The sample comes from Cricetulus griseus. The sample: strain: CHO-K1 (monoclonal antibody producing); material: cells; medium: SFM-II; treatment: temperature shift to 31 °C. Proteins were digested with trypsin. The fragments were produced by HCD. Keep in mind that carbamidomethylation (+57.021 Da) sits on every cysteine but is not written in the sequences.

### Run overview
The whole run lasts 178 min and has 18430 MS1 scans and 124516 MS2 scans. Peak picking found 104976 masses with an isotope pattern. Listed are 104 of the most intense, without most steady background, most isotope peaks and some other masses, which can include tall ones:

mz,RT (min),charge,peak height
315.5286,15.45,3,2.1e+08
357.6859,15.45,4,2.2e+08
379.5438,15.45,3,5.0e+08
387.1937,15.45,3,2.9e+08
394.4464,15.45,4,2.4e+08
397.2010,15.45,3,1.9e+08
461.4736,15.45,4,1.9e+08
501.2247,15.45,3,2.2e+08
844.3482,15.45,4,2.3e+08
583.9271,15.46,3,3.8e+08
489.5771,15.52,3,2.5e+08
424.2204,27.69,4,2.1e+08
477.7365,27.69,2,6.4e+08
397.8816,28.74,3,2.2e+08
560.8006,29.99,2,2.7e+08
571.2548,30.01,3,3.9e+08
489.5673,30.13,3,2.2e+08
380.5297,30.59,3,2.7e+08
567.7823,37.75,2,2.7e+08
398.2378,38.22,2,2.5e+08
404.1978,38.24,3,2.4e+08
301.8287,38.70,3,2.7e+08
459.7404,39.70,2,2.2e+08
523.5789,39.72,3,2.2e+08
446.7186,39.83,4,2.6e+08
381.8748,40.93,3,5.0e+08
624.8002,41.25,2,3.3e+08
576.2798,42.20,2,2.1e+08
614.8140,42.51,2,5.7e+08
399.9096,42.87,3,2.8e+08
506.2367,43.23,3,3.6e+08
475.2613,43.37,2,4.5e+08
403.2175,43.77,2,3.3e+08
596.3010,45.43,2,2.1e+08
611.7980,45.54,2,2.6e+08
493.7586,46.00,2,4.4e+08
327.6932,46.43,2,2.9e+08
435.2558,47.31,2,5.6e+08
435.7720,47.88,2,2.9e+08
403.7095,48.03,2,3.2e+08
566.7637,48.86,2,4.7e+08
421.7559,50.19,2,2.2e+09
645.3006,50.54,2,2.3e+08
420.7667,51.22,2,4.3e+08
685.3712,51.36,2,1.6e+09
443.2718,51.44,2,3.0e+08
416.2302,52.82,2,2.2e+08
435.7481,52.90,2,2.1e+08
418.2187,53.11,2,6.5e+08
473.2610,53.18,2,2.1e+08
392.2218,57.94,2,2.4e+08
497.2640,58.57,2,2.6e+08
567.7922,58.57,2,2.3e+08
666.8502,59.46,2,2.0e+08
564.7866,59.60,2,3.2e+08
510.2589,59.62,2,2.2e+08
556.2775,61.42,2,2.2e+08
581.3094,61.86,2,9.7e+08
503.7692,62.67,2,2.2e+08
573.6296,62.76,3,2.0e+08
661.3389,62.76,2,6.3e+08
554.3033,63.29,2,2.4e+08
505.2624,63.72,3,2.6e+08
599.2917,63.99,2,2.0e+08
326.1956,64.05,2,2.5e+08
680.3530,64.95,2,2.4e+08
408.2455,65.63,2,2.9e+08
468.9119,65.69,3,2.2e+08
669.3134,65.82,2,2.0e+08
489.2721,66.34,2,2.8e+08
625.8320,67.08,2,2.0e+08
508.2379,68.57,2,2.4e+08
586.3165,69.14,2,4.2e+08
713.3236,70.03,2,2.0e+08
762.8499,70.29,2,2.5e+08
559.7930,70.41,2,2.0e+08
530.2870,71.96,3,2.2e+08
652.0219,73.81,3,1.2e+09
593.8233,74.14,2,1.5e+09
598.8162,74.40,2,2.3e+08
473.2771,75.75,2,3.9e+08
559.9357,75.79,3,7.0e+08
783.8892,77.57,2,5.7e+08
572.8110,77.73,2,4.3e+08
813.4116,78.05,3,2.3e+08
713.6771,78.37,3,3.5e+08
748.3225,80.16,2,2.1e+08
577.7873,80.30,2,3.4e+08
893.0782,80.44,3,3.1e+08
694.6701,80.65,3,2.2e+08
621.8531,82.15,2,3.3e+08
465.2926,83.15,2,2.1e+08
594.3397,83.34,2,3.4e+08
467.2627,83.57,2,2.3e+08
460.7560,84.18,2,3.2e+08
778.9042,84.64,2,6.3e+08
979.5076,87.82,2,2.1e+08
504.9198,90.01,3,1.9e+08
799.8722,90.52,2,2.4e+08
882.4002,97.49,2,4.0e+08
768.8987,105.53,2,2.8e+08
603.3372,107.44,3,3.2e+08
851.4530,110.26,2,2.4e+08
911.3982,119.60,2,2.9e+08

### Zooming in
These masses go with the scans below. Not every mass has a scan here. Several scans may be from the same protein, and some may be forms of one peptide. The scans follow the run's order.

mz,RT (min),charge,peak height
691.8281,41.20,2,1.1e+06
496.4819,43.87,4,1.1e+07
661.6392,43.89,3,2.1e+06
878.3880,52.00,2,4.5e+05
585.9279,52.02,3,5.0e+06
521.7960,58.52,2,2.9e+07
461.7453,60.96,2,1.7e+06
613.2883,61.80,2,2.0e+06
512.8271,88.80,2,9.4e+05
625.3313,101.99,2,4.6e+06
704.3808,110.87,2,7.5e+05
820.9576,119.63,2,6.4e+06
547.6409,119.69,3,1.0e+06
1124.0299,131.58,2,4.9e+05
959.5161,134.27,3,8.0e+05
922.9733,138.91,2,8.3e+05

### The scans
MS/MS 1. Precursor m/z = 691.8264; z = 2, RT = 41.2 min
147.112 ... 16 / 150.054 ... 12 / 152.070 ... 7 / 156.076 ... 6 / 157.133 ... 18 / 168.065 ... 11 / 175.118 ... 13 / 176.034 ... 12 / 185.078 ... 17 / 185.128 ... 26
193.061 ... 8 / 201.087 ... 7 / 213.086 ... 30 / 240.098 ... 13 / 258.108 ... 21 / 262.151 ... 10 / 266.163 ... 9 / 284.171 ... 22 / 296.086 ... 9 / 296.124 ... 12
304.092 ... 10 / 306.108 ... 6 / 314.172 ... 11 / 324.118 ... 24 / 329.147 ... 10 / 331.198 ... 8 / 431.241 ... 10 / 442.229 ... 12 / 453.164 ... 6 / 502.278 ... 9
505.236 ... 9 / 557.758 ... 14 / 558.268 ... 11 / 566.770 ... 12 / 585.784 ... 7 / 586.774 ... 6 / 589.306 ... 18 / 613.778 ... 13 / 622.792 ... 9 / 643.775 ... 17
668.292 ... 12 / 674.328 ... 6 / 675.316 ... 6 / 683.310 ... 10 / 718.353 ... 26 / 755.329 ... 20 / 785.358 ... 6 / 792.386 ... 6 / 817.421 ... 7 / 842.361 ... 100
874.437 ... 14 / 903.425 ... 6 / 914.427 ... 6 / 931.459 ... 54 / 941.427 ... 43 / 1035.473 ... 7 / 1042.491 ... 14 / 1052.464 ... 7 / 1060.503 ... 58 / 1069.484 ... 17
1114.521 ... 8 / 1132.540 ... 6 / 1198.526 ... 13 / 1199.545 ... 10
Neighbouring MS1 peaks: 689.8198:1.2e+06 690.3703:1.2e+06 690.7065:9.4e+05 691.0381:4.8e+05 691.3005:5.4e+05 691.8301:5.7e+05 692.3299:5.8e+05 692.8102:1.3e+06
Match: LAEQVSSYNESR
Confidence in the match: near certain
Protein: GPALPP motifs-containing protein 1 (Gpalpp1, G3H839)
Explained peaks:
147.112 ... 16 <?> / 150.054 ... 12 <?> / 152.070 ... 7 <?> / 156.076 ... 6 <?> / 157.133 ... 18 <a2> / 168.065 ... 11 <?> / 175.118 ... 13 <y1> / 176.034 ... 12 <?> / 185.078 ... 17 <?> / 185.128 ... 26 <b2>
193.061 ... 8 <?> / 201.087 ... 7 <?> / 213.086 ... 30 <?> / 240.098 ... 13 <?> / 258.108 ... 21 <?> / 262.151 ... 10 <y2> / 266.163 ... 9 <?> / 284.171 ... 22 <?> / 296.086 ... 9 <?> / 296.124 ... 12 <?>
304.092 ... 10 <?> / 306.108 ... 6 <?> / 314.172 ... 11 <b3> / 324.118 ... 24 <?> / 329.147 ... 10 <int. AEQ> / 331.198 ... 8 <?> / 431.241 ... 10 <?> / 442.229 ... 12 <b4> / 453.164 ... 6 <?> / 502.278 ... 9 <?>
505.236 ... 9 <y4> / 557.758 ... 14 <?> / 558.268 ... 11 <?> / 566.770 ... 12 <?> / 585.784 ... 7 <?> / 586.774 ... 6 <?> / 589.306 ... 18 <?> / 613.778 ... 13 <?> / 622.792 ... 9 <?> / 643.775 ... 17 <?>
668.292 ... 12 <y5> / 674.328 ... 6 <?> / 675.316 ... 6 <?> / 683.310 ... 10 <precursor-NH3²⁺> / 718.353 ... 26 <?> / 755.329 ... 20 <y6> / 785.358 ... 6 <?> / 792.386 ... 6 <?> / 817.421 ... 7 <?> / 842.361 ... 100 <y7>
874.437 ... 14 <?> / 903.425 ... 6 <?> / 914.427 ... 6 <?> / 931.459 ... 54 <?> / 941.427 ... 43 <y8> / 1035.473 ... 7 <?> / 1042.491 ... 14 <?> / 1052.464 ... 7 <y9-NH3> / 1060.503 ... 58 <?> / 1069.484 ... 17 <y9>
1114.521 ... 8 <?> / 1132.540 ... 6 <?> / 1198.526 ... 13 <y10> / 1199.545 ... 10 <?>

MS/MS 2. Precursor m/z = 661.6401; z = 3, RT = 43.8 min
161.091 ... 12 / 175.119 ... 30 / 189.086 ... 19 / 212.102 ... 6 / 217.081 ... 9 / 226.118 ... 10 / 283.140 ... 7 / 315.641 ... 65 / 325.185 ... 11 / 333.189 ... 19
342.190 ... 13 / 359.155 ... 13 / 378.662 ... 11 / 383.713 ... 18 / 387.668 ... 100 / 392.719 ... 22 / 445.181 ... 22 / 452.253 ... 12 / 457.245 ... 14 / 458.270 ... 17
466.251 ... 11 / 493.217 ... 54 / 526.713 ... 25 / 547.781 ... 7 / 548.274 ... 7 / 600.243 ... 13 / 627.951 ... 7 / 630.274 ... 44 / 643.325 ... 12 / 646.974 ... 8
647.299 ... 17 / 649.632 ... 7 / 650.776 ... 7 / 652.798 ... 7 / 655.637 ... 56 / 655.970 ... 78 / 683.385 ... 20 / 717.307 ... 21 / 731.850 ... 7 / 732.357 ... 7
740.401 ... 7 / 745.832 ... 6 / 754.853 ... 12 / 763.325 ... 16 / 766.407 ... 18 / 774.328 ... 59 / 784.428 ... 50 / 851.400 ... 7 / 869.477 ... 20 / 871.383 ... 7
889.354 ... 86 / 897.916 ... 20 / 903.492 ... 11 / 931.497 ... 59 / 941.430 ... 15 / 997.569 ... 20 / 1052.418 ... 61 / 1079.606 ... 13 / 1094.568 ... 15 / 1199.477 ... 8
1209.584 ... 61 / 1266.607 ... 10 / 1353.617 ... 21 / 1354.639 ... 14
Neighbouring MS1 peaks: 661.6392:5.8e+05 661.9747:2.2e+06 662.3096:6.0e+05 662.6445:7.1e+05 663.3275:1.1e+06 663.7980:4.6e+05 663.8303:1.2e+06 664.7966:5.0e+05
Match: TSLRPQTFYDGSHCSAR
Confidence in the match: near certain
Protein: S-methyl-5'-thioadenosine phosphorylase (Mtap, A0A8C2MQT0)
Explained peaks:
161.091 ... 12 <a2> / 175.119 ... 30 <y1> / 189.086 ... 19 <b2> / 212.102 ... 6 <?> / 217.081 ... 9 <?> / 226.118 ... 10 <int. PQ> / 283.140 ... 7 <?> / 315.641 ... 65 <y5²⁺> / 325.185 ... 11 <?> / 333.189 ... 19 <y3>
342.190 ... 13 <b6²⁺> / 359.155 ... 13 <y6²⁺> / 378.662 ... 11 <y7-H2O²⁺> / 383.713 ... 18 <b7-H2O²⁺> / 387.668 ... 100 <y7²⁺> / 392.719 ... 22 <b7²⁺> / 445.181 ... 22 <y8²⁺> / 452.253 ... 12 <?> / 457.245 ... 14 <b8-H2O²⁺> / 458.270 ... 17 <b4>
466.251 ... 11 <b8²⁺> / 493.217 ... 54 <y4> / 526.713 ... 25 <y9²⁺> / 547.781 ... 7 <b9²⁺> / 548.274 ... 7 <?> / 600.243 ... 13 <y10²⁺> / 627.951 ... 7 <?> / 630.274 ... 44 <y5> / 643.325 ... 12 <?> / 646.974 ... 8 <?>
647.299 ... 17 <?> / 649.632 ... 7 <?> / 650.776 ... 7 <y11²⁺> / 652.798 ... 7 <?> / 655.637 ... 56 <precursor-H2O³⁺> / 655.970 ... 78 <precursor-NH3³⁺> / 683.385 ... 20 <b6> / 717.307 ... 21 <y6> / 731.850 ... 7 <?> / 732.357 ... 7 <?>
740.401 ... 7 <?> / 745.832 ... 6 <?> / 754.853 ... 12 <?> / 763.325 ... 16 <y13²⁺> / 766.407 ... 18 <?> / 774.328 ... 59 <y7> / 784.428 ... 50 <b7> / 851.400 ... 7 <?> / 869.477 ... 20 <?> / 871.383 ... 7 <?>
889.354 ... 86 <y8> / 897.916 ... 20 <y15²⁺> / 903.492 ... 11 <?> / 931.497 ... 59 <b8> / 941.430 ... 15 <y16²⁺> / 997.569 ... 20 <?> / 1052.418 ... 61 <y9> / 1079.606 ... 13 <?> / 1094.568 ... 15 <b9> / 1199.477 ... 8 <y10>
1209.584 ... 61 <b10> / 1266.607 ... 10 <b11> / 1353.617 ... 21 <?> / 1354.639 ... 14 <?>

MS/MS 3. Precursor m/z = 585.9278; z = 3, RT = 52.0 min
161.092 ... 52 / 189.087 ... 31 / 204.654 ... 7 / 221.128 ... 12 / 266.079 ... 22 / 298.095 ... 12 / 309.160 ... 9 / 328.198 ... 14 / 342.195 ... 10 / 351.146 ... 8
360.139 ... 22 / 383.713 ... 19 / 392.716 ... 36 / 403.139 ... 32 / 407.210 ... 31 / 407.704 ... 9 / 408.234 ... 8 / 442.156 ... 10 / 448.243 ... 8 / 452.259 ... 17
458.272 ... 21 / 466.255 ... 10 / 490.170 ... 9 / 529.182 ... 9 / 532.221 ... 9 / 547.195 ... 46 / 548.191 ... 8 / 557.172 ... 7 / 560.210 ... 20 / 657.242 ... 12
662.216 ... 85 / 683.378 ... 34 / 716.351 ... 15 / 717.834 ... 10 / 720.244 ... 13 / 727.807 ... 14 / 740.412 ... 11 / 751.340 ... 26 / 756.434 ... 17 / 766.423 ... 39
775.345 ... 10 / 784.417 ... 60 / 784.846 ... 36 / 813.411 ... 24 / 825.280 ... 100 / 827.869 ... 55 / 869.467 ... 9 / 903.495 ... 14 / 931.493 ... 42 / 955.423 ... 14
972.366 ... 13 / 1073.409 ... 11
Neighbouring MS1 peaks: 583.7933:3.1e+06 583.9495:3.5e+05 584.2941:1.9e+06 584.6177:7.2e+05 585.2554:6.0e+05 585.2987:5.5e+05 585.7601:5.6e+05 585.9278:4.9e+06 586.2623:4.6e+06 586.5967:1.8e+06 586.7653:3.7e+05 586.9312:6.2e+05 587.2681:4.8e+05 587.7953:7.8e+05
Compared with scan 2, this peptide measures about 227.14 Da lighter. Shared peaks include that scan's b2, b4, b6, b6²⁺, b7, b7²⁺, b8 and b8²⁺. Shifted by that mass: that scan's y4 to 266.079 (y2 here), y5 to 403.139 (y3 here), y6 to 490.170 (y4 here), y7 to 547.195 (y5 here), y8 to 662.216 (y6 here).
Match: TSLRPQTFYDGSHCS
Confidence in the match: near certain
Protein: S-methyl-5'-thioadenosine phosphorylase (Mtap, A0A8C2MQT0)
Explained peaks:
161.092 ... 52 <a2> / 189.087 ... 31 <b2> / 204.654 ... 7 <?> / 221.128 ... 12 <b4-NH3²⁺> / 266.079 ... 22 <y2> / 298.095 ... 12 <int. HC> / 309.160 ... 9 <?> / 328.198 ... 14 <?> / 342.195 ... 10 <b6²⁺> / 351.146 ... 8 <?>
360.139 ... 22 <?> / 383.713 ... 19 <b7-H2O²⁺> / 392.716 ... 36 <b7²⁺> / 403.139 ... 32 <y3> / 407.210 ... 31 <?> / 407.704 ... 9 <?> / 408.234 ... 8 <?> / 442.156 ... 10 <?> / 448.243 ... 8 <?> / 452.259 ... 17 <?>
458.272 ... 21 <b4> / 466.255 ... 10 <b8²⁺> / 490.170 ... 9 <y4> / 529.182 ... 9 <y5-H2O> / 532.221 ... 9 <?> / 547.195 ... 46 <y5> / 548.191 ... 8 <?> / 557.172 ... 7 <?> / 560.210 ... 20 <?> / 657.242 ... 12 <?>
662.216 ... 85 <y6> / 683.378 ... 34 <b6> / 716.351 ... 15 <?> / 717.834 ... 10 <?> / 720.244 ... 13 <?> / 727.807 ... 14 <y12²⁺> / 740.412 ... 11 <?> / 751.340 ... 26 <?> / 756.434 ... 17 <a7> / 766.423 ... 39 <b7-H2O>
775.345 ... 10 <y13-H2O²⁺> / 784.417 ... 60 <b7> / 784.846 ... 36 <?> / 813.411 ... 24 <?> / 825.280 ... 100 <y7> / 827.869 ... 55 <y14²⁺> / 869.467 ... 9 <?> / 903.495 ... 14 <?> / 931.493 ... 42 <b8> / 955.423 ... 14 <?>
972.366 ... 13 <y8> / 1073.409 ... 11 <y9>

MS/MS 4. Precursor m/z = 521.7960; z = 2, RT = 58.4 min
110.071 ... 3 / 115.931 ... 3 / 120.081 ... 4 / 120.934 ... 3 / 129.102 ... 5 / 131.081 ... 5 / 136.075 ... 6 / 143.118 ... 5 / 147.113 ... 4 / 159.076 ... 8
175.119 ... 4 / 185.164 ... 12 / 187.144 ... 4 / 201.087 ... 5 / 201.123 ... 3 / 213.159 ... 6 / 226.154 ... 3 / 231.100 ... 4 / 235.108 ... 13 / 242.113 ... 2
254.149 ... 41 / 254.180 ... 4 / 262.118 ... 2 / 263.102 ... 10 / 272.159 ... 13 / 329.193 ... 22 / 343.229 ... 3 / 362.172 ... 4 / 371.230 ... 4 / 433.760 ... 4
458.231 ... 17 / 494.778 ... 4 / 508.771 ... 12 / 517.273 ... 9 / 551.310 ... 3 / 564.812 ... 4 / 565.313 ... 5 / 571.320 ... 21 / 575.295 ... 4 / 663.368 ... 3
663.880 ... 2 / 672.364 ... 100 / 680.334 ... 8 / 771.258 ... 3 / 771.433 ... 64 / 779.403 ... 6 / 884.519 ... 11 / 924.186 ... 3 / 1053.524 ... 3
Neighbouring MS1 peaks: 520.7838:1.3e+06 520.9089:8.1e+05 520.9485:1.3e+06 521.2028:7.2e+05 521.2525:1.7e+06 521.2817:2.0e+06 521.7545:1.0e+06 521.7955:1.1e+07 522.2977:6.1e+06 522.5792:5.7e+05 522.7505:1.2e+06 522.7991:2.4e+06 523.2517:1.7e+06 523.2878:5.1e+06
Match: GTIVTIEGPR
Confidence in the match: near certain
Protein: S-methyl-5'-thioadenosine phosphorylase (Mtap, A0A8C2MQT0)
Explained peaks:
110.071 ... 3 <?> / 115.931 ... 3 <?> / 120.081 ... 4 <?> / 120.934 ... 3 <?> / 129.102 ... 5 <?> / 131.081 ... 5 <a2> / 136.075 ... 6 <?> / 143.118 ... 5 <?> / 147.113 ... 4 <?> / 159.076 ... 8 <b2>
175.119 ... 4 <y1> / 185.164 ... 12 <int. IV-CO> / 187.144 ... 4 <?> / 201.087 ... 5 <?> / 201.123 ... 3 <int. VT> / 213.159 ... 6 <int. IV> / 226.154 ... 3 <?> / 231.100 ... 4 <?> / 235.108 ... 13 <?> / 242.113 ... 2 <?>
254.149 ... 41 <b3-H2O> / 254.180 ... 4 <?> / 262.118 ... 2 <?> / 263.102 ... 10 <?> / 272.159 ... 13 <b3> / 329.193 ... 22 <y3> / 343.229 ... 3 <?> / 362.172 ... 4 <?> / 371.230 ... 4 <b4> / 433.760 ... 4 <y8-H2O²⁺>
458.231 ... 17 <y4> / 494.778 ... 4 <?> / 508.771 ... 12 <?> / 517.273 ... 9 <?> / 551.310 ... 3 <?> / 564.812 ... 4 <?> / 565.313 ... 5 <?> / 571.320 ... 21 <y5> / 575.295 ... 4 <?> / 663.368 ... 3 <?>
663.880 ... 2 <?> / 672.364 ... 100 <y6> / 680.334 ... 8 <?> / 771.258 ... 3 <?> / 771.433 ... 64 <b8> / 779.403 ... 6 <?> / 884.519 ... 11 <y8> / 924.186 ... 3 <?> / 1053.524 ... 3 <?>

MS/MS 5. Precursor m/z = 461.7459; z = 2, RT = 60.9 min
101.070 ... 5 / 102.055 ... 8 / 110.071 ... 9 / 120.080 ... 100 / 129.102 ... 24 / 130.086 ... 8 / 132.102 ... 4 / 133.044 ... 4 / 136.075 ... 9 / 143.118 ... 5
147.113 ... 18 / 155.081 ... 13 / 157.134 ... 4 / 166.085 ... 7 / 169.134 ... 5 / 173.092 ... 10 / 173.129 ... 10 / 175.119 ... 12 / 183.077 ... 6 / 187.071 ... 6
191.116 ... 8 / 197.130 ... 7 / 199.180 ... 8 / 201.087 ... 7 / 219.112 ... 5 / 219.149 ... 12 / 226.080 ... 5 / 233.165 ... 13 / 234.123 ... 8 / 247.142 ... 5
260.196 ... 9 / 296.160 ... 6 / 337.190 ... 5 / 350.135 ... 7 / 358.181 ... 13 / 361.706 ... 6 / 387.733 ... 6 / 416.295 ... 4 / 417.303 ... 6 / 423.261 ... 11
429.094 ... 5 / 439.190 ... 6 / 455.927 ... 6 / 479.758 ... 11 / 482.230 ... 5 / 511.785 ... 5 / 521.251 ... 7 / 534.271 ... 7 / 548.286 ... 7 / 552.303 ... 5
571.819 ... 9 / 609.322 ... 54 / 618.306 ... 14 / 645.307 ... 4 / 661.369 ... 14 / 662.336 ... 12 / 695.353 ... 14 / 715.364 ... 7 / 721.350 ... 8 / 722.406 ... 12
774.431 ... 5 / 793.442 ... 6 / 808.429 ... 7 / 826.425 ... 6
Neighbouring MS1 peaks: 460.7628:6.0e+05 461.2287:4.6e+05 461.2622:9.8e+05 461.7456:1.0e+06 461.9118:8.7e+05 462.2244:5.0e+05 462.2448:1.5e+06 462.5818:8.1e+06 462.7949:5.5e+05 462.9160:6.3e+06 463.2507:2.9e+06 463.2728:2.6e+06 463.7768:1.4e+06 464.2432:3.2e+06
Match: EALGEYLK
Confidence in the match: near certain
Protein: Activator of 90 kDa heat shock protein ATPase homolog 2 isoform X3 (Ahsa2p, A0A9J7EV46)
Explained peaks:
101.070 ... 5 <?> / 102.055 ... 8 <a1> / 110.071 ... 9 <?> / 120.080 ... 100 <?> / 129.102 ... 24 <y1-H2O> / 130.086 ... 8 <y1-NH3> / 132.102 ... 4 <?> / 133.044 ... 4 <?> / 136.075 ... 9 <Imm-Y> / 143.118 ... 5 <?>
147.113 ... 18 <y1> / 155.081 ... 13 <?> / 157.134 ... 4 <?> / 166.085 ... 7 <?> / 169.134 ... 5 <?> / 173.092 ... 10 <a2> / 173.129 ... 10 <?> / 175.119 ... 12 <?> / 183.077 ... 6 <b2-H2O> / 187.071 ... 6 <?>
191.116 ... 8 <?> / 197.130 ... 7 <?> / 199.180 ... 8 <?> / 201.087 ... 7 <b2> / 219.112 ... 5 <?> / 219.149 ... 12 <?> / 226.080 ... 5 <?> / 233.165 ... 13 <?> / 234.123 ... 8 <?> / 247.142 ... 5 <?>
260.196 ... 9 <y2> / 296.160 ... 6 <b3-H2O> / 337.190 ... 5 <?> / 350.135 ... 7 <int. GEY> / 358.181 ... 13 <?> / 361.706 ... 6 <y6²⁺> / 387.733 ... 6 <?> / 416.295 ... 4 <?> / 417.303 ... 6 <?> / 423.261 ... 11 <y3>
429.094 ... 5 <?> / 439.190 ... 6 <?> / 455.927 ... 6 <?> / 479.758 ... 11 <?> / 482.230 ... 5 <?> / 511.785 ... 5 <?> / 521.251 ... 7 <?> / 534.271 ... 7 <?> / 548.286 ... 7 <?> / 552.303 ... 5 <y4>
571.819 ... 9 <?> / 609.322 ... 54 <y5> / 618.306 ... 14 <?> / 645.307 ... 4 <?> / 661.369 ... 14 <?> / 662.336 ... 12 <?> / 695.353 ... 14 <?> / 715.364 ... 7 <?> / 721.350 ... 8 <?> / 722.406 ... 12 <y6>
774.431 ... 5 <?> / 793.442 ... 6 <y7> / 808.429 ... 7 <?> / 826.425 ... 6 <?>

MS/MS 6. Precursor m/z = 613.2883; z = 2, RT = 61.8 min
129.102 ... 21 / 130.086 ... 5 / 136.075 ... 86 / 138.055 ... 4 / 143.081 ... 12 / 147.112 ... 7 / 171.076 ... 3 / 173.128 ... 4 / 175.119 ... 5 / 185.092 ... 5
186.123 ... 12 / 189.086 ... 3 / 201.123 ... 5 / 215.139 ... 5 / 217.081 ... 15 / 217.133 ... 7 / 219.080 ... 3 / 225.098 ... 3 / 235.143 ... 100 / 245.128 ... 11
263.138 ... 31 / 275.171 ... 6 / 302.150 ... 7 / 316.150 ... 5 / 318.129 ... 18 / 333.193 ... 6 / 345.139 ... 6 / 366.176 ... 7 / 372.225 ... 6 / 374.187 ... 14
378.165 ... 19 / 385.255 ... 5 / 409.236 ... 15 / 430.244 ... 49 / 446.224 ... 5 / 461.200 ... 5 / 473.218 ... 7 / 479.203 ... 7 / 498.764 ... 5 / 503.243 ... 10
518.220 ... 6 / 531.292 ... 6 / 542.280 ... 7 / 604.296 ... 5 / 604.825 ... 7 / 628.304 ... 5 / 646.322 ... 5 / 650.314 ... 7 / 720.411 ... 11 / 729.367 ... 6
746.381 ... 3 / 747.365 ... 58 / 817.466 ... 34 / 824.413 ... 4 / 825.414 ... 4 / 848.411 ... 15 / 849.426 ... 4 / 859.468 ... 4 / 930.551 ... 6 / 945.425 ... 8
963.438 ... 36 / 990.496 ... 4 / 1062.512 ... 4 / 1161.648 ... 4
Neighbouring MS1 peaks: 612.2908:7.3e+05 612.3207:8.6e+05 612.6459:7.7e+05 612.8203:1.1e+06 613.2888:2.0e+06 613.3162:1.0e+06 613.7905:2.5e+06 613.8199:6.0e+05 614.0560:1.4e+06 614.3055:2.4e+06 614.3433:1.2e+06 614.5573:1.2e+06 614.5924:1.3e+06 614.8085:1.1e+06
Match: YVDTPFGKPSD
Confidence in the match: near certain
Protein: S-methyl-5'-thioadenosine phosphorylase (Mtap, A0A8C2MQT0)
Explained peaks:
129.102 ... 21 <?> / 130.086 ... 5 <?> / 136.075 ... 86 <Imm-Y> / 138.055 ... 4 <?> / 143.081 ... 12 <?> / 147.112 ... 7 <?> / 171.076 ... 3 <?> / 173.128 ... 4 <?> / 175.119 ... 5 <?> / 185.092 ... 5 <int. PS>
186.123 ... 12 <int. GK> / 189.086 ... 3 <int. DT-CO> / 201.123 ... 5 <?> / 215.139 ... 5 <?> / 217.081 ... 15 <int. DT> / 217.133 ... 7 <?> / 219.080 ... 3 <?> / 225.098 ... 3 <?> / 235.143 ... 100 <a2> / 245.128 ... 11 <b2-H2O>
263.138 ... 31 <b2> / 275.171 ... 6 <?> / 302.150 ... 7 <int. PFG> / 316.150 ... 5 <int. VDT> / 318.129 ... 18 <y3> / 333.193 ... 6 <int. FGK> / 345.139 ... 6 <?> / 366.176 ... 7 <?> / 372.225 ... 6 <?> / 374.187 ... 14 <y7²⁺>
378.165 ... 19 <b3> / 385.255 ... 5 <?> / 409.236 ... 15 <?> / 430.244 ... 49 <int. PFGK> / 446.224 ... 5 <y4> / 461.200 ... 5 <b4-H2O> / 473.218 ... 7 <y9-H2O²⁺> / 479.203 ... 7 <?> / 498.764 ... 5 <?> / 503.243 ... 10 <y5>
518.220 ... 6 <?> / 531.292 ... 6 <?> / 542.280 ... 7 <?> / 604.296 ... 5 <?> / 604.825 ... 7 <?> / 628.304 ... 5 <?> / 646.322 ... 5 <?> / 650.314 ... 7 <y6> / 720.411 ... 11 <?> / 729.367 ... 6 <?>
746.381 ... 3 <?> / 747.365 ... 58 <y7> / 817.466 ... 34 <?> / 824.413 ... 4 <?> / 825.414 ... 4 <?> / 848.411 ... 15 <y8> / 849.426 ... 4 <?> / 859.468 ... 4 <?> / 930.551 ... 6 <?> / 945.425 ... 8 <y9-H2O>
963.438 ... 36 <y9> / 990.496 ... 4 <?> / 1062.512 ... 4 <y10> / 1161.648 ... 4 <?>

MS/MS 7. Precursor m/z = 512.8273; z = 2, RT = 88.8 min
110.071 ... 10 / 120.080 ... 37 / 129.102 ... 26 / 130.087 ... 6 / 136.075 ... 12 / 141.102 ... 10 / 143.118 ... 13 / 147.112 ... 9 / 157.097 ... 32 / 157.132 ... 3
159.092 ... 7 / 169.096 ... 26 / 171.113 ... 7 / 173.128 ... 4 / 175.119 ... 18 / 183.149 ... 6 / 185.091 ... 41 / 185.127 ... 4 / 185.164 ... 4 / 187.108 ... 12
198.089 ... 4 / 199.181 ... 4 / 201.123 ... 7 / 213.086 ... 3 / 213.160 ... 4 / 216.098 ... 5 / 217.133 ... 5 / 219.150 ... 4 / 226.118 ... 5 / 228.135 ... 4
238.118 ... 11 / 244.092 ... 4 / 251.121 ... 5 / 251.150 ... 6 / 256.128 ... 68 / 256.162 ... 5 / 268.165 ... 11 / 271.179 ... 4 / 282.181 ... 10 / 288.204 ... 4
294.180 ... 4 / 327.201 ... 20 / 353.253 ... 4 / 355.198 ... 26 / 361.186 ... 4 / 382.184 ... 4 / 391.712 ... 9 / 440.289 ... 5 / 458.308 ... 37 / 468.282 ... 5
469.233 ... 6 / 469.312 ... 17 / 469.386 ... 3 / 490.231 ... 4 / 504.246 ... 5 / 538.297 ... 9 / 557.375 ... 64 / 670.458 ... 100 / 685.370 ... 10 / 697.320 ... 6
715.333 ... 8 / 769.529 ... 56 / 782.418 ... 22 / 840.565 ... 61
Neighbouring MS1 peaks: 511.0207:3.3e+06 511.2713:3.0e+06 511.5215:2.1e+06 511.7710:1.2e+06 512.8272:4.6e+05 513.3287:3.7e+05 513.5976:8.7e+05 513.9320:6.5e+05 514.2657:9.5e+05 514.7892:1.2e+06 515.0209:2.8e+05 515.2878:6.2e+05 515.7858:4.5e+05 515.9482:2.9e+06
Match: SPAVIVGLLR
Confidence in the match: near certain
Protein: D-3-phosphoglycerate dehydrogenase (Phgdh, G3HP75)
Explained peaks:
110.071 ... 10 <?> / 120.080 ... 37 <?> / 129.102 ... 26 <?> / 130.087 ... 6 <?> / 136.075 ... 12 <?> / 141.102 ... 10 <int. PA-CO> / 143.118 ... 13 <int. AV-CO> / 147.112 ... 9 <?> / 157.097 ... 32 <a2> / 157.132 ... 3 <?>
159.092 ... 7 <?> / 169.096 ... 26 <int. PA> / 171.113 ... 7 <int. AV> / 173.128 ... 4 <?> / 175.119 ... 18 <y1> / 183.149 ... 6 <?> / 185.091 ... 41 <b2> / 185.127 ... 4 <?> / 185.164 ... 4 <int. VI-CO> / 187.108 ... 12 <?>
198.089 ... 4 <?> / 199.181 ... 4 <?> / 201.123 ... 7 <?> / 213.086 ... 3 <?> / 213.160 ... 4 <int. VI> / 216.098 ... 5 <?> / 217.133 ... 5 <?> / 219.150 ... 4 <?> / 226.118 ... 5 <?> / 228.135 ... 4 <a3>
238.118 ... 11 <b3-H2O> / 244.092 ... 4 <?> / 251.121 ... 5 <?> / 251.150 ... 6 <?> / 256.128 ... 68 <b3> / 256.162 ... 5 <?> / 268.165 ... 11 <int. PAV> / 271.179 ... 4 <y2-NH3> / 282.181 ... 10 <?> / 288.204 ... 4 <y2>
294.180 ... 4 <?> / 327.201 ... 20 <a4> / 353.253 ... 4 <?> / 355.198 ... 26 <b4> / 361.186 ... 4 <?> / 382.184 ... 4 <?> / 391.712 ... 9 <?> / 440.289 ... 5 <a5> / 458.308 ... 37 <y4> / 468.282 ... 5 <b5>
469.233 ... 6 <?> / 469.312 ... 17 <y9²⁺> / 469.386 ... 3 <?> / 490.231 ... 4 <?> / 504.246 ... 5 <?> / 538.297 ... 9 <?> / 557.375 ... 64 <y5> / 670.458 ... 100 <y6> / 685.370 ... 10 <?> / 697.320 ... 6 <?>
715.333 ... 8 <?> / 769.529 ... 56 <y7> / 782.418 ... 22 <?> / 840.565 ... 61 <y8>

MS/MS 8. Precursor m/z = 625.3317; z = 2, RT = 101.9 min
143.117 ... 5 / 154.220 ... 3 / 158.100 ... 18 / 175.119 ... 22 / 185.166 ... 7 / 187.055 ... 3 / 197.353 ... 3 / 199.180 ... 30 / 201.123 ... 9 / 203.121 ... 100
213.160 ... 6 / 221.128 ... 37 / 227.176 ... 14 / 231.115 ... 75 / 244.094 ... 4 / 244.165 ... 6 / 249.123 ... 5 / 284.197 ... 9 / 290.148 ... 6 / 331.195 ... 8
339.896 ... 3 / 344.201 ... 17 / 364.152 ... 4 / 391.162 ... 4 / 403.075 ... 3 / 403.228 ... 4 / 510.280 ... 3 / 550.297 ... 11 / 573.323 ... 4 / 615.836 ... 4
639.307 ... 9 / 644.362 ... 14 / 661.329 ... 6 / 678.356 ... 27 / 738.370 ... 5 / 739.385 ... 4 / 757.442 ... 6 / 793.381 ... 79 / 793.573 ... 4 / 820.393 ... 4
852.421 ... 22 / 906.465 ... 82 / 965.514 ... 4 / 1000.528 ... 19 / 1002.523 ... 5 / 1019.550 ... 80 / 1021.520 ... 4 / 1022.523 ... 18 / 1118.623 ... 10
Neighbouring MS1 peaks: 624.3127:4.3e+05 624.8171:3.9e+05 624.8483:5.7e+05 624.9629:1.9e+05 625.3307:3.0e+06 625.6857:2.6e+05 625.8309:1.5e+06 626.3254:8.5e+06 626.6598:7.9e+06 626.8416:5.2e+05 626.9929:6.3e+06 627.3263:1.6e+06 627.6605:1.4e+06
Match: MVIIDQFIDR
Confidence in the match: near certain
Protein: S-methyl-5'-thioadenosine phosphorylase (Mtap, A0A8C2MQT0)
Explained peaks:
143.117 ... 5 <?> / 154.220 ... 3 <?> / 158.100 ... 18 <?> / 175.119 ... 22 <y1> / 185.166 ... 7 <int. VI-CO> / 187.055 ... 3 <?> / 197.353 ... 3 <?> / 199.180 ... 30 <int. II-CO> / 201.123 ... 9 <?> / 203.121 ... 100 <a2>
213.160 ... 6 <int. VI> / 221.128 ... 37 <?> / 227.176 ... 14 <int. II> / 231.115 ... 75 <b2> / 244.094 ... 4 <int. DQ> / 244.165 ... 6 <?> / 249.123 ... 5 <?> / 284.197 ... 9 <?> / 290.148 ... 6 <y2> / 331.195 ... 8 <?>
339.896 ... 3 <?> / 344.201 ... 17 <b3> / 364.152 ... 4 <?> / 391.162 ... 4 <int. DQF> / 403.075 ... 3 <?> / 403.228 ... 4 <y3> / 510.280 ... 3 <y8²⁺> / 550.297 ... 11 <y4> / 573.323 ... 4 <?> / 615.836 ... 4 <?>
639.307 ... 9 <?> / 644.362 ... 14 <?> / 661.329 ... 6 <y5-NH3> / 678.356 ... 27 <y5> / 738.370 ... 5 <?> / 739.385 ... 4 <?> / 757.442 ... 6 <?> / 793.381 ... 79 <y6> / 793.573 ... 4 <?> / 820.393 ... 4 <?>
852.421 ... 22 <?> / 906.465 ... 82 <y7> / 965.514 ... 4 <?> / 1000.528 ... 19 <?> / 1002.523 ... 5 <y8-NH3> / 1019.550 ... 80 <y8> / 1021.520 ... 4 <?> / 1022.523 ... 18 <?> / 1118.623 ... 10 <y9>

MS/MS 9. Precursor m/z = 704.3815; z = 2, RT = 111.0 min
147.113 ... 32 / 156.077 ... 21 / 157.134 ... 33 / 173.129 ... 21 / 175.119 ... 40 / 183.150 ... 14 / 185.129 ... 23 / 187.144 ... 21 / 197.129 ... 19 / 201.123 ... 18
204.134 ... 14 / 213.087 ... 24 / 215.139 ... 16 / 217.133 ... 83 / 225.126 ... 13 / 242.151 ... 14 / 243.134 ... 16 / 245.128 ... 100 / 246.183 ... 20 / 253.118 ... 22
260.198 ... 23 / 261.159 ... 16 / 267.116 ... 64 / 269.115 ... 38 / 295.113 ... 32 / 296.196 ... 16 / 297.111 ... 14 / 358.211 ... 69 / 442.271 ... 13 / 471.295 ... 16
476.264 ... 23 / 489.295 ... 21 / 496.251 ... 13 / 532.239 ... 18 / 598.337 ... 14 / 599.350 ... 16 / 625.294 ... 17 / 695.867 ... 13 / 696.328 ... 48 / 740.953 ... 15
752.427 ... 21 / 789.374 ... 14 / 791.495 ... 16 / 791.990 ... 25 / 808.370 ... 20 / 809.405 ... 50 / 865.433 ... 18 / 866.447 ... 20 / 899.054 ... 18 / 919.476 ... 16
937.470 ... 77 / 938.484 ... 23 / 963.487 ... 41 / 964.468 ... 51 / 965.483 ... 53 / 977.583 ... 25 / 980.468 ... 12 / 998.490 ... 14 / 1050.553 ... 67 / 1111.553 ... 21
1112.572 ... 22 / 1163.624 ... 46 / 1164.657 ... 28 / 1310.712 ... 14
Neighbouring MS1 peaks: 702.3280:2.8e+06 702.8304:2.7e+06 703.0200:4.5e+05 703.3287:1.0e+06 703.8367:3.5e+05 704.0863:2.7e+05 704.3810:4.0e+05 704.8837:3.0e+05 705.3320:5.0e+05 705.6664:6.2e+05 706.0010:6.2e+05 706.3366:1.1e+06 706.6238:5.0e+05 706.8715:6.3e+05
Match: MQHRKQQLPNK
Confidence in the match: likely
Protein: Lysine-specific demethylase 2B (I79_019981, G3I8U9), if the peptide is right
Explained peaks:
147.113 ... 32 <y1> / 156.077 ... 21 <?> / 157.134 ... 33 <?> / 173.129 ... 21 <?> / 175.119 ... 40 <?> / 183.150 ... 14 <?> / 185.129 ... 23 <?> / 187.144 ... 21 <?> / 197.129 ... 19 <?> / 201.123 ... 18 <?>
204.134 ... 14 <?> / 213.087 ... 24 <?> / 215.139 ... 16 <?> / 217.133 ... 83 <?> / 225.126 ... 13 <?> / 242.151 ... 14 <?> / 243.134 ... 16 <?> / 245.128 ... 100 <?> / 246.183 ... 20 <?> / 253.118 ... 22 <?>
260.198 ... 23 <?> / 261.159 ... 16 <y2> / 267.116 ... 64 <?> / 269.115 ... 38 <?> / 295.113 ... 32 <?> / 296.196 ... 16 <?> / 297.111 ... 14 <?> / 358.211 ... 69 <y3> / 442.271 ... 13 <?> / 471.295 ... 16 <y4>
476.264 ... 23 <?> / 489.295 ... 21 <?> / 496.251 ... 13 <?> / 532.239 ... 18 <?> / 598.337 ... 14 <?> / 599.350 ... 16 <y5> / 625.294 ... 17 <?> / 695.867 ... 13 <precursor-NH3²⁺> / 696.328 ... 48 <?> / 740.953 ... 15 <?>
752.427 ... 21 <?> / 789.374 ... 14 <?> / 791.495 ... 16 <?> / 791.990 ... 25 <?> / 808.370 ... 20 <?> / 809.405 ... 50 <b6> / 865.433 ... 18 <?> / 866.447 ... 20 <?> / 899.054 ... 18 <?> / 919.476 ... 16 <b7-H2O>
937.470 ... 77 <b7> / 938.484 ... 23 <?> / 963.487 ... 41 <?> / 964.468 ... 51 <?> / 965.483 ... 53 <?> / 977.583 ... 25 <?> / 980.468 ... 12 <?> / 998.490 ... 14 <?> / 1050.553 ... 67 <b8> / 1111.553 ... 21 <?>
1112.572 ... 22 <?> / 1163.624 ... 46 <?> / 1164.657 ... 28 <?> / 1310.712 ... 14 <?>

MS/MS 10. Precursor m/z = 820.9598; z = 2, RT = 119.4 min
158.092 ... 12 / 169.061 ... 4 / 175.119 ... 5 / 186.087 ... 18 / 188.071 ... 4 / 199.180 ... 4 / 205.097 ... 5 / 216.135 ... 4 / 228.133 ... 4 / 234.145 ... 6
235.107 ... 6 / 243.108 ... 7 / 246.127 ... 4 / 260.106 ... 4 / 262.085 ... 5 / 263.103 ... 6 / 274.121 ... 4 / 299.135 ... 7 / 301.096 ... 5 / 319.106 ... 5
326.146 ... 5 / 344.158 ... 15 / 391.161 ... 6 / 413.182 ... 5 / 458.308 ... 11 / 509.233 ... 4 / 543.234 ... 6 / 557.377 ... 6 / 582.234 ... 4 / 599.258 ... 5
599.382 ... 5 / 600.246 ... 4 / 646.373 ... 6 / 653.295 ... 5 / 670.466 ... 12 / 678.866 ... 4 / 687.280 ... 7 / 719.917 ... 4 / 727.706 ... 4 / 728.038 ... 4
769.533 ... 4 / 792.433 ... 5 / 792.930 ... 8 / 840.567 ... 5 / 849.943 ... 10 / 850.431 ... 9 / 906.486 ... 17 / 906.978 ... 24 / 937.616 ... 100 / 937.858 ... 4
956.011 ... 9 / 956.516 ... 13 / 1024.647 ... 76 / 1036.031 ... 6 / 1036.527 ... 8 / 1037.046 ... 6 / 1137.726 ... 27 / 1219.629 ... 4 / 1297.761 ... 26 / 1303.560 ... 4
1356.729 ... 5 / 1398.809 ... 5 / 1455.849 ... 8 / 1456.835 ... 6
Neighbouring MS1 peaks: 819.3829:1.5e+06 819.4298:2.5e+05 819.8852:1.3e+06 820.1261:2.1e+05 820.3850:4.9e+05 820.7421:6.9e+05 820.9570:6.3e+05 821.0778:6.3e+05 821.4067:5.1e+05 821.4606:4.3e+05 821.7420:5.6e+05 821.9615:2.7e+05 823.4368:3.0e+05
Against scan 7, the neutral mass is about 616.26 Da heavier. The peaks in common include scan 7's y1, y4, y5, y6, y7 and y8.
Match: NAGTCLSPAVIVGLLR
Confidence in the match: near certain
Protein: D-3-phosphoglycerate dehydrogenase (Phgdh, G3HP75)
Explained peaks:
158.092 ... 12 <a2> / 169.061 ... 4 <b2-NH3> / 175.119 ... 5 <y1> / 186.087 ... 18 <b2> / 188.071 ... 4 <?> / 199.180 ... 4 <?> / 205.097 ... 5 <?> / 216.135 ... 4 <?> / 228.133 ... 4 <?> / 234.145 ... 6 <?>
235.107 ... 6 <?> / 243.108 ... 7 <b3> / 246.127 ... 4 <int. CL-CO> / 260.106 ... 4 <?> / 262.085 ... 5 <int. TC> / 263.103 ... 6 <?> / 274.121 ... 4 <int. CL> / 299.135 ... 7 <?> / 301.096 ... 5 <int. GTC-H2O> / 319.106 ... 5 <int. GTC>
326.146 ... 5 <b4-H2O> / 344.158 ... 15 <b4> / 391.161 ... 6 <?> / 413.182 ... 5 <?> / 458.308 ... 11 <y4> / 509.233 ... 4 <?> / 543.234 ... 6 <?> / 557.377 ... 6 <y5> / 582.234 ... 4 <?> / 599.258 ... 5 <b6-H2O>
599.382 ... 5 <?> / 600.246 ... 4 <b6-NH3> / 646.373 ... 6 <?> / 653.295 ... 5 <?> / 670.466 ... 12 <y6> / 678.866 ... 4 <?> / 687.280 ... 7 <b7-NH3> / 719.917 ... 4 <y14-NH3²⁺> / 727.706 ... 4 <?> / 728.038 ... 4 <?>
769.533 ... 4 <y7> / 792.433 ... 5 <?> / 792.930 ... 8 <?> / 840.567 ... 5 <y8> / 849.943 ... 10 <?> / 850.431 ... 9 <?> / 906.486 ... 17 <?> / 906.978 ... 24 <?> / 937.616 ... 100 <y9> / 937.858 ... 4 <?>
956.011 ... 9 <?> / 956.516 ... 13 <?> / 1024.647 ... 76 <y10> / 1036.031 ... 6 <?> / 1036.527 ... 8 <?> / 1037.046 ... 6 <?> / 1137.726 ... 27 <y11> / 1219.629 ... 4 <?> / 1297.761 ... 26 <y12> / 1303.560 ... 4 <?>
1356.729 ... 5 <?> / 1398.809 ... 5 <y13> / 1455.849 ... 8 <y14> / 1456.835 ... 6 <?>

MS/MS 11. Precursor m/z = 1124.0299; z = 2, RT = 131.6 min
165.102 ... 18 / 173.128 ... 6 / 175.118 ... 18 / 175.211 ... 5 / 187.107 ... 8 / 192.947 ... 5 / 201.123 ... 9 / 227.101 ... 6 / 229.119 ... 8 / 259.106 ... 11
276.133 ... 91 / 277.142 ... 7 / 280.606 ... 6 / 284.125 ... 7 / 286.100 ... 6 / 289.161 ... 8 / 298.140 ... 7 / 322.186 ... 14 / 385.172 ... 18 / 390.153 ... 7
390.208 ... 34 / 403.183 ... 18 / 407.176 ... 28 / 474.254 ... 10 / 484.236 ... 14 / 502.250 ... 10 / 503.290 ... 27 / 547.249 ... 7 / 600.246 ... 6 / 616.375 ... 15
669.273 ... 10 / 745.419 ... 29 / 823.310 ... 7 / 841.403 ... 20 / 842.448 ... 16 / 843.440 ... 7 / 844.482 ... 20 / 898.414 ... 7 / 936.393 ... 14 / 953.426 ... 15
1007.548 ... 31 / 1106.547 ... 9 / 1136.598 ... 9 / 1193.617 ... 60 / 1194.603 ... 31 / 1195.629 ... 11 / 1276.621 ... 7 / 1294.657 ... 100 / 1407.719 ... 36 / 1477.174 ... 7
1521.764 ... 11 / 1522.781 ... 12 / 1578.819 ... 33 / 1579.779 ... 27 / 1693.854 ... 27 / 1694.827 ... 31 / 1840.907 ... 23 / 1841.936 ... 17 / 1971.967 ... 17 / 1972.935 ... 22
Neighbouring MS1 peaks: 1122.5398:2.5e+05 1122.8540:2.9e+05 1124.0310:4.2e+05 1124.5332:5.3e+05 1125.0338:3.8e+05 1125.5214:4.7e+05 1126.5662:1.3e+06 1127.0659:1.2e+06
Match: FQMFDGNITGEYVELLTNR
Confidence in the match: very likely
Protein: Activator of 90 kDa heat shock protein ATPase homolog 2 isoform X3 (Ahsa2p, A0A9J7EV46)
Explained peaks:
165.102 ... 18 <?> / 173.128 ... 6 <?> / 175.118 ... 18 <y1> / 175.211 ... 5 <?> / 187.107 ... 8 <?> / 192.947 ... 5 <?> / 201.123 ... 9 <int. VE-CO> / 227.101 ... 6 <?> / 229.119 ... 8 <int. VE> / 259.106 ... 11 <b2-NH3>
276.133 ... 91 <b2> / 277.142 ... 7 <?> / 280.606 ... 6 <?> / 284.125 ... 7 <?> / 286.100 ... 6 <?> / 289.161 ... 8 <y2> / 298.140 ... 7 <?> / 322.186 ... 14 <?> / 385.172 ... 18 <?> / 390.153 ... 7 <b3-NH3>
390.208 ... 34 <y3> / 403.183 ... 18 <?> / 407.176 ... 28 <b3> / 474.254 ... 10 <?> / 484.236 ... 14 <?> / 502.250 ... 10 <?> / 503.290 ... 27 <y4> / 547.249 ... 7 <?> / 600.246 ... 6 <?> / 616.375 ... 15 <y5>
669.273 ... 10 <b5> / 745.419 ... 29 <y6> / 823.310 ... 7 <b7-NH3> / 841.403 ... 20 <?> / 842.448 ... 16 <?> / 843.440 ... 7 <?> / 844.482 ... 20 <y7> / 898.414 ... 7 <?> / 936.393 ... 14 <b8-NH3> / 953.426 ... 15 <b8>
1007.548 ... 31 <y8> / 1106.547 ... 9 <?> / 1136.598 ... 9 <y9> / 1193.617 ... 60 <y10> / 1194.603 ... 31 <?> / 1195.629 ... 11 <?> / 1276.621 ... 7 <?> / 1294.657 ... 100 <y11> / 1407.719 ... 36 <?> / 1477.174 ... 7 <?>
1521.764 ... 11 <y13> / 1522.781 ... 12 <?> / 1578.819 ... 33 <y14> / 1579.779 ... 27 <?> / 1693.854 ... 27 <y15> / 1694.827 ... 31 <?> / 1840.907 ... 23 <y16> / 1841.936 ... 17 <?> / 1971.967 ... 17 <y17> / 1972.935 ... 22 <?>

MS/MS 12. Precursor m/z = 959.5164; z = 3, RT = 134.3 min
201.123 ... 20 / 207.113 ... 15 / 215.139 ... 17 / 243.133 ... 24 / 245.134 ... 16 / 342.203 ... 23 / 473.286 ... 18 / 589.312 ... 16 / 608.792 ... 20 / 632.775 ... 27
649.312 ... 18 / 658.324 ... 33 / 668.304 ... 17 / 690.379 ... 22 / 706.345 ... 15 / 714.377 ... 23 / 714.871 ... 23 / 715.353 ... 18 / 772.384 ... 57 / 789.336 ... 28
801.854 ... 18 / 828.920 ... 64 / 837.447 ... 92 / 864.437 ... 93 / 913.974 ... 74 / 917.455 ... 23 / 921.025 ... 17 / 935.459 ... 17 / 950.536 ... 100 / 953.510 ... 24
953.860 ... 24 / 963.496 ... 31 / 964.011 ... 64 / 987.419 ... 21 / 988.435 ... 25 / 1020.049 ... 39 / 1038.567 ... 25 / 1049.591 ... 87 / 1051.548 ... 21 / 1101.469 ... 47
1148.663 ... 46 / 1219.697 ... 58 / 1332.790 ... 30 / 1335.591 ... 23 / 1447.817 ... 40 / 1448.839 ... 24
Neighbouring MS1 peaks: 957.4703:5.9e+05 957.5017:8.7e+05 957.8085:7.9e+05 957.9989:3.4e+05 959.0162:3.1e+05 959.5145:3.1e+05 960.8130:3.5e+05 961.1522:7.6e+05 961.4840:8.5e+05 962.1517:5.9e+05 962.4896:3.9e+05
Match: unassigned

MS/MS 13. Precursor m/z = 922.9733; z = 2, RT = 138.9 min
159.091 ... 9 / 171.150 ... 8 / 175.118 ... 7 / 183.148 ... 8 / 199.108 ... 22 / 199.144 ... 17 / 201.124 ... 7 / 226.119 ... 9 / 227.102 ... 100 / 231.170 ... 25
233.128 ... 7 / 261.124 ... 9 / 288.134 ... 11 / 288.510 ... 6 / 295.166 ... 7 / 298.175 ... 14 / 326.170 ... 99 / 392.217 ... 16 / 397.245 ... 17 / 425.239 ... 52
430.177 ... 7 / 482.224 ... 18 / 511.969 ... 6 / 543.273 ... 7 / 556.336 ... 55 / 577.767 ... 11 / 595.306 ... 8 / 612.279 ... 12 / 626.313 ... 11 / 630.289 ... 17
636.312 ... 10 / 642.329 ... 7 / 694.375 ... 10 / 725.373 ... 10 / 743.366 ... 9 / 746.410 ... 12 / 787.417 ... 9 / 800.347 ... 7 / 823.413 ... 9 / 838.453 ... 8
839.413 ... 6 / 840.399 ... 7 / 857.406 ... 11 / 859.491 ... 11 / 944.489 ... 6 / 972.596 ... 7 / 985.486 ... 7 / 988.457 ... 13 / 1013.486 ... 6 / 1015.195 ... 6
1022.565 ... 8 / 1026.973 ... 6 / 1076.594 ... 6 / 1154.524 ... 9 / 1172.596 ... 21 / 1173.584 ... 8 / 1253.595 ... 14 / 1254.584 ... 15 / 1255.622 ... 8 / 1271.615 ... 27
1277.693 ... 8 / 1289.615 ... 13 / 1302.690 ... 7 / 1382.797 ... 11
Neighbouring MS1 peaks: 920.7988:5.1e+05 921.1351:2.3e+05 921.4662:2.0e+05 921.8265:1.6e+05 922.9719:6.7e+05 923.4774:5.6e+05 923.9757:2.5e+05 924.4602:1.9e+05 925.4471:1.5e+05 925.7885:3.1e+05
Match: TWGADVINMTTVPEVVL
Confidence in the match: very likely
Protein: S-methyl-5'-thioadenosine phosphorylase (Mtap, A0A8C2MQT0)
Explained peaks:
159.091 ... 9 <Imm-W> / 171.150 ... 8 <?> / 175.118 ... 7 <?> / 183.148 ... 8 <?> / 199.108 ... 22 <?> / 199.144 ... 17 <?> / 201.124 ... 7 <?> / 226.119 ... 9 <?> / 227.102 ... 100 <?> / 231.170 ... 25 <y2>
233.128 ... 7 <?> / 261.124 ... 9 <?> / 288.134 ... 11 <b2> / 288.510 ... 6 <?> / 295.166 ... 7 <?> / 298.175 ... 14 <int. TVP> / 326.170 ... 99 <int. VPE> / 392.217 ... 16 <?> / 397.245 ... 17 <?> / 425.239 ... 52 <int. VPEV>
430.177 ... 7 <?> / 482.224 ... 18 <?> / 511.969 ... 6 <?> / 543.273 ... 7 <?> / 556.336 ... 55 <y5> / 577.767 ... 11 <?> / 595.306 ... 8 <?> / 612.279 ... 12 <b6-H2O> / 626.313 ... 11 <?> / 630.289 ... 17 <b6>
636.312 ... 10 <?> / 642.329 ... 7 <?> / 694.375 ... 10 <?> / 725.373 ... 10 <b7-H2O> / 743.366 ... 9 <b7> / 746.410 ... 12 <?> / 787.417 ... 9 <?> / 800.347 ... 7 <?> / 823.413 ... 9 <?> / 838.453 ... 8 <?>
839.413 ... 6 <b8-H2O> / 840.399 ... 7 <b8-NH3> / 857.406 ... 11 <b8> / 859.491 ... 11 <?> / 944.489 ... 6 <?> / 972.596 ... 7 <?> / 985.486 ... 7 <?> / 988.457 ... 13 <b9> / 1013.486 ... 6 <?> / 1015.195 ... 6 <?>
1022.565 ... 8 <?> / 1026.973 ... 6 <?> / 1076.594 ... 6 <?> / 1154.524 ... 9 <?> / 1172.596 ... 21 <?> / 1173.584 ... 8 <?> / 1253.595 ... 14 <?> / 1254.584 ... 15 <?> / 1255.622 ... 8 <?> / 1271.615 ... 27 <b12-H2O>
1277.693 ... 8 <?> / 1289.615 ... 13 <b12> / 1302.690 ... 7 <?> / 1382.797 ... 11 <?>

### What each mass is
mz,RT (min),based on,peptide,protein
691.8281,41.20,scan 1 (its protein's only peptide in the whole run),LAEQVSSYNESR,Gpalpp1 (rests on one peptide)
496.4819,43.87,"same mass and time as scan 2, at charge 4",TSLRPQTFYDGSHCSAR,Mtap
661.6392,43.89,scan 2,TSLRPQTFYDGSHCSAR,Mtap
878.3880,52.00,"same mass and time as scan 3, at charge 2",TSLRPQTFYDGSHCS,Mtap
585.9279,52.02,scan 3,TSLRPQTFYDGSHCS,Mtap
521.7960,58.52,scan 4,GTIVTIEGPR,Mtap
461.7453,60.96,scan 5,EALGEYLK,Ahsa2p
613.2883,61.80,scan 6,YVDTPFGKPSD,Mtap
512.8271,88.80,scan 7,SPAVIVGLLR,Phgdh
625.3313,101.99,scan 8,MVIIDQFIDR,Mtap
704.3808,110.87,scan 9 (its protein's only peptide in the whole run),MQHRKQQLPNK (uncertain),"Lysine-specific demethylase 2B (G3I8U9), if the peptide is right (rests on one peptide)"
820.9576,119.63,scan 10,NAGTCLSPAVIVGLLR,Phgdh
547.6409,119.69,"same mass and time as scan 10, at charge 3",NAGTCLSPAVIVGLLR,Phgdh
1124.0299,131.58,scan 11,FQMFDGNITGEYVELLTNR,Ahsa2p
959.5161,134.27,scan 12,not assigned,-
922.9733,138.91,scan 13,TWGADVINMTTVPEVVL,Mtap

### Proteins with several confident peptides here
- Scans 2, 3, 4, 6, 8 and 13: 6 peptides of S-methyl-5'-thioadenosine phosphorylase (Mtap, A0A8C2MQT0). These scans cover residues 33-43, 107-133, 167-176 and 188-204 of its 283 residues.
- Scans 5 and 11: 2 peptides of Activator of 90 kDa heat shock protein ATPase homolog 2 isoform X3 (Ahsa2p, A0A9J7EV46). These scans cover residues 146-153 and 245-263 of its 333 residues.
- Scans 7 and 10: 2 peptides of D-3-phosphoglycerate dehydrogenase (Phgdh, G3HP75). These scans cover residues 365-380 of its 533 residues.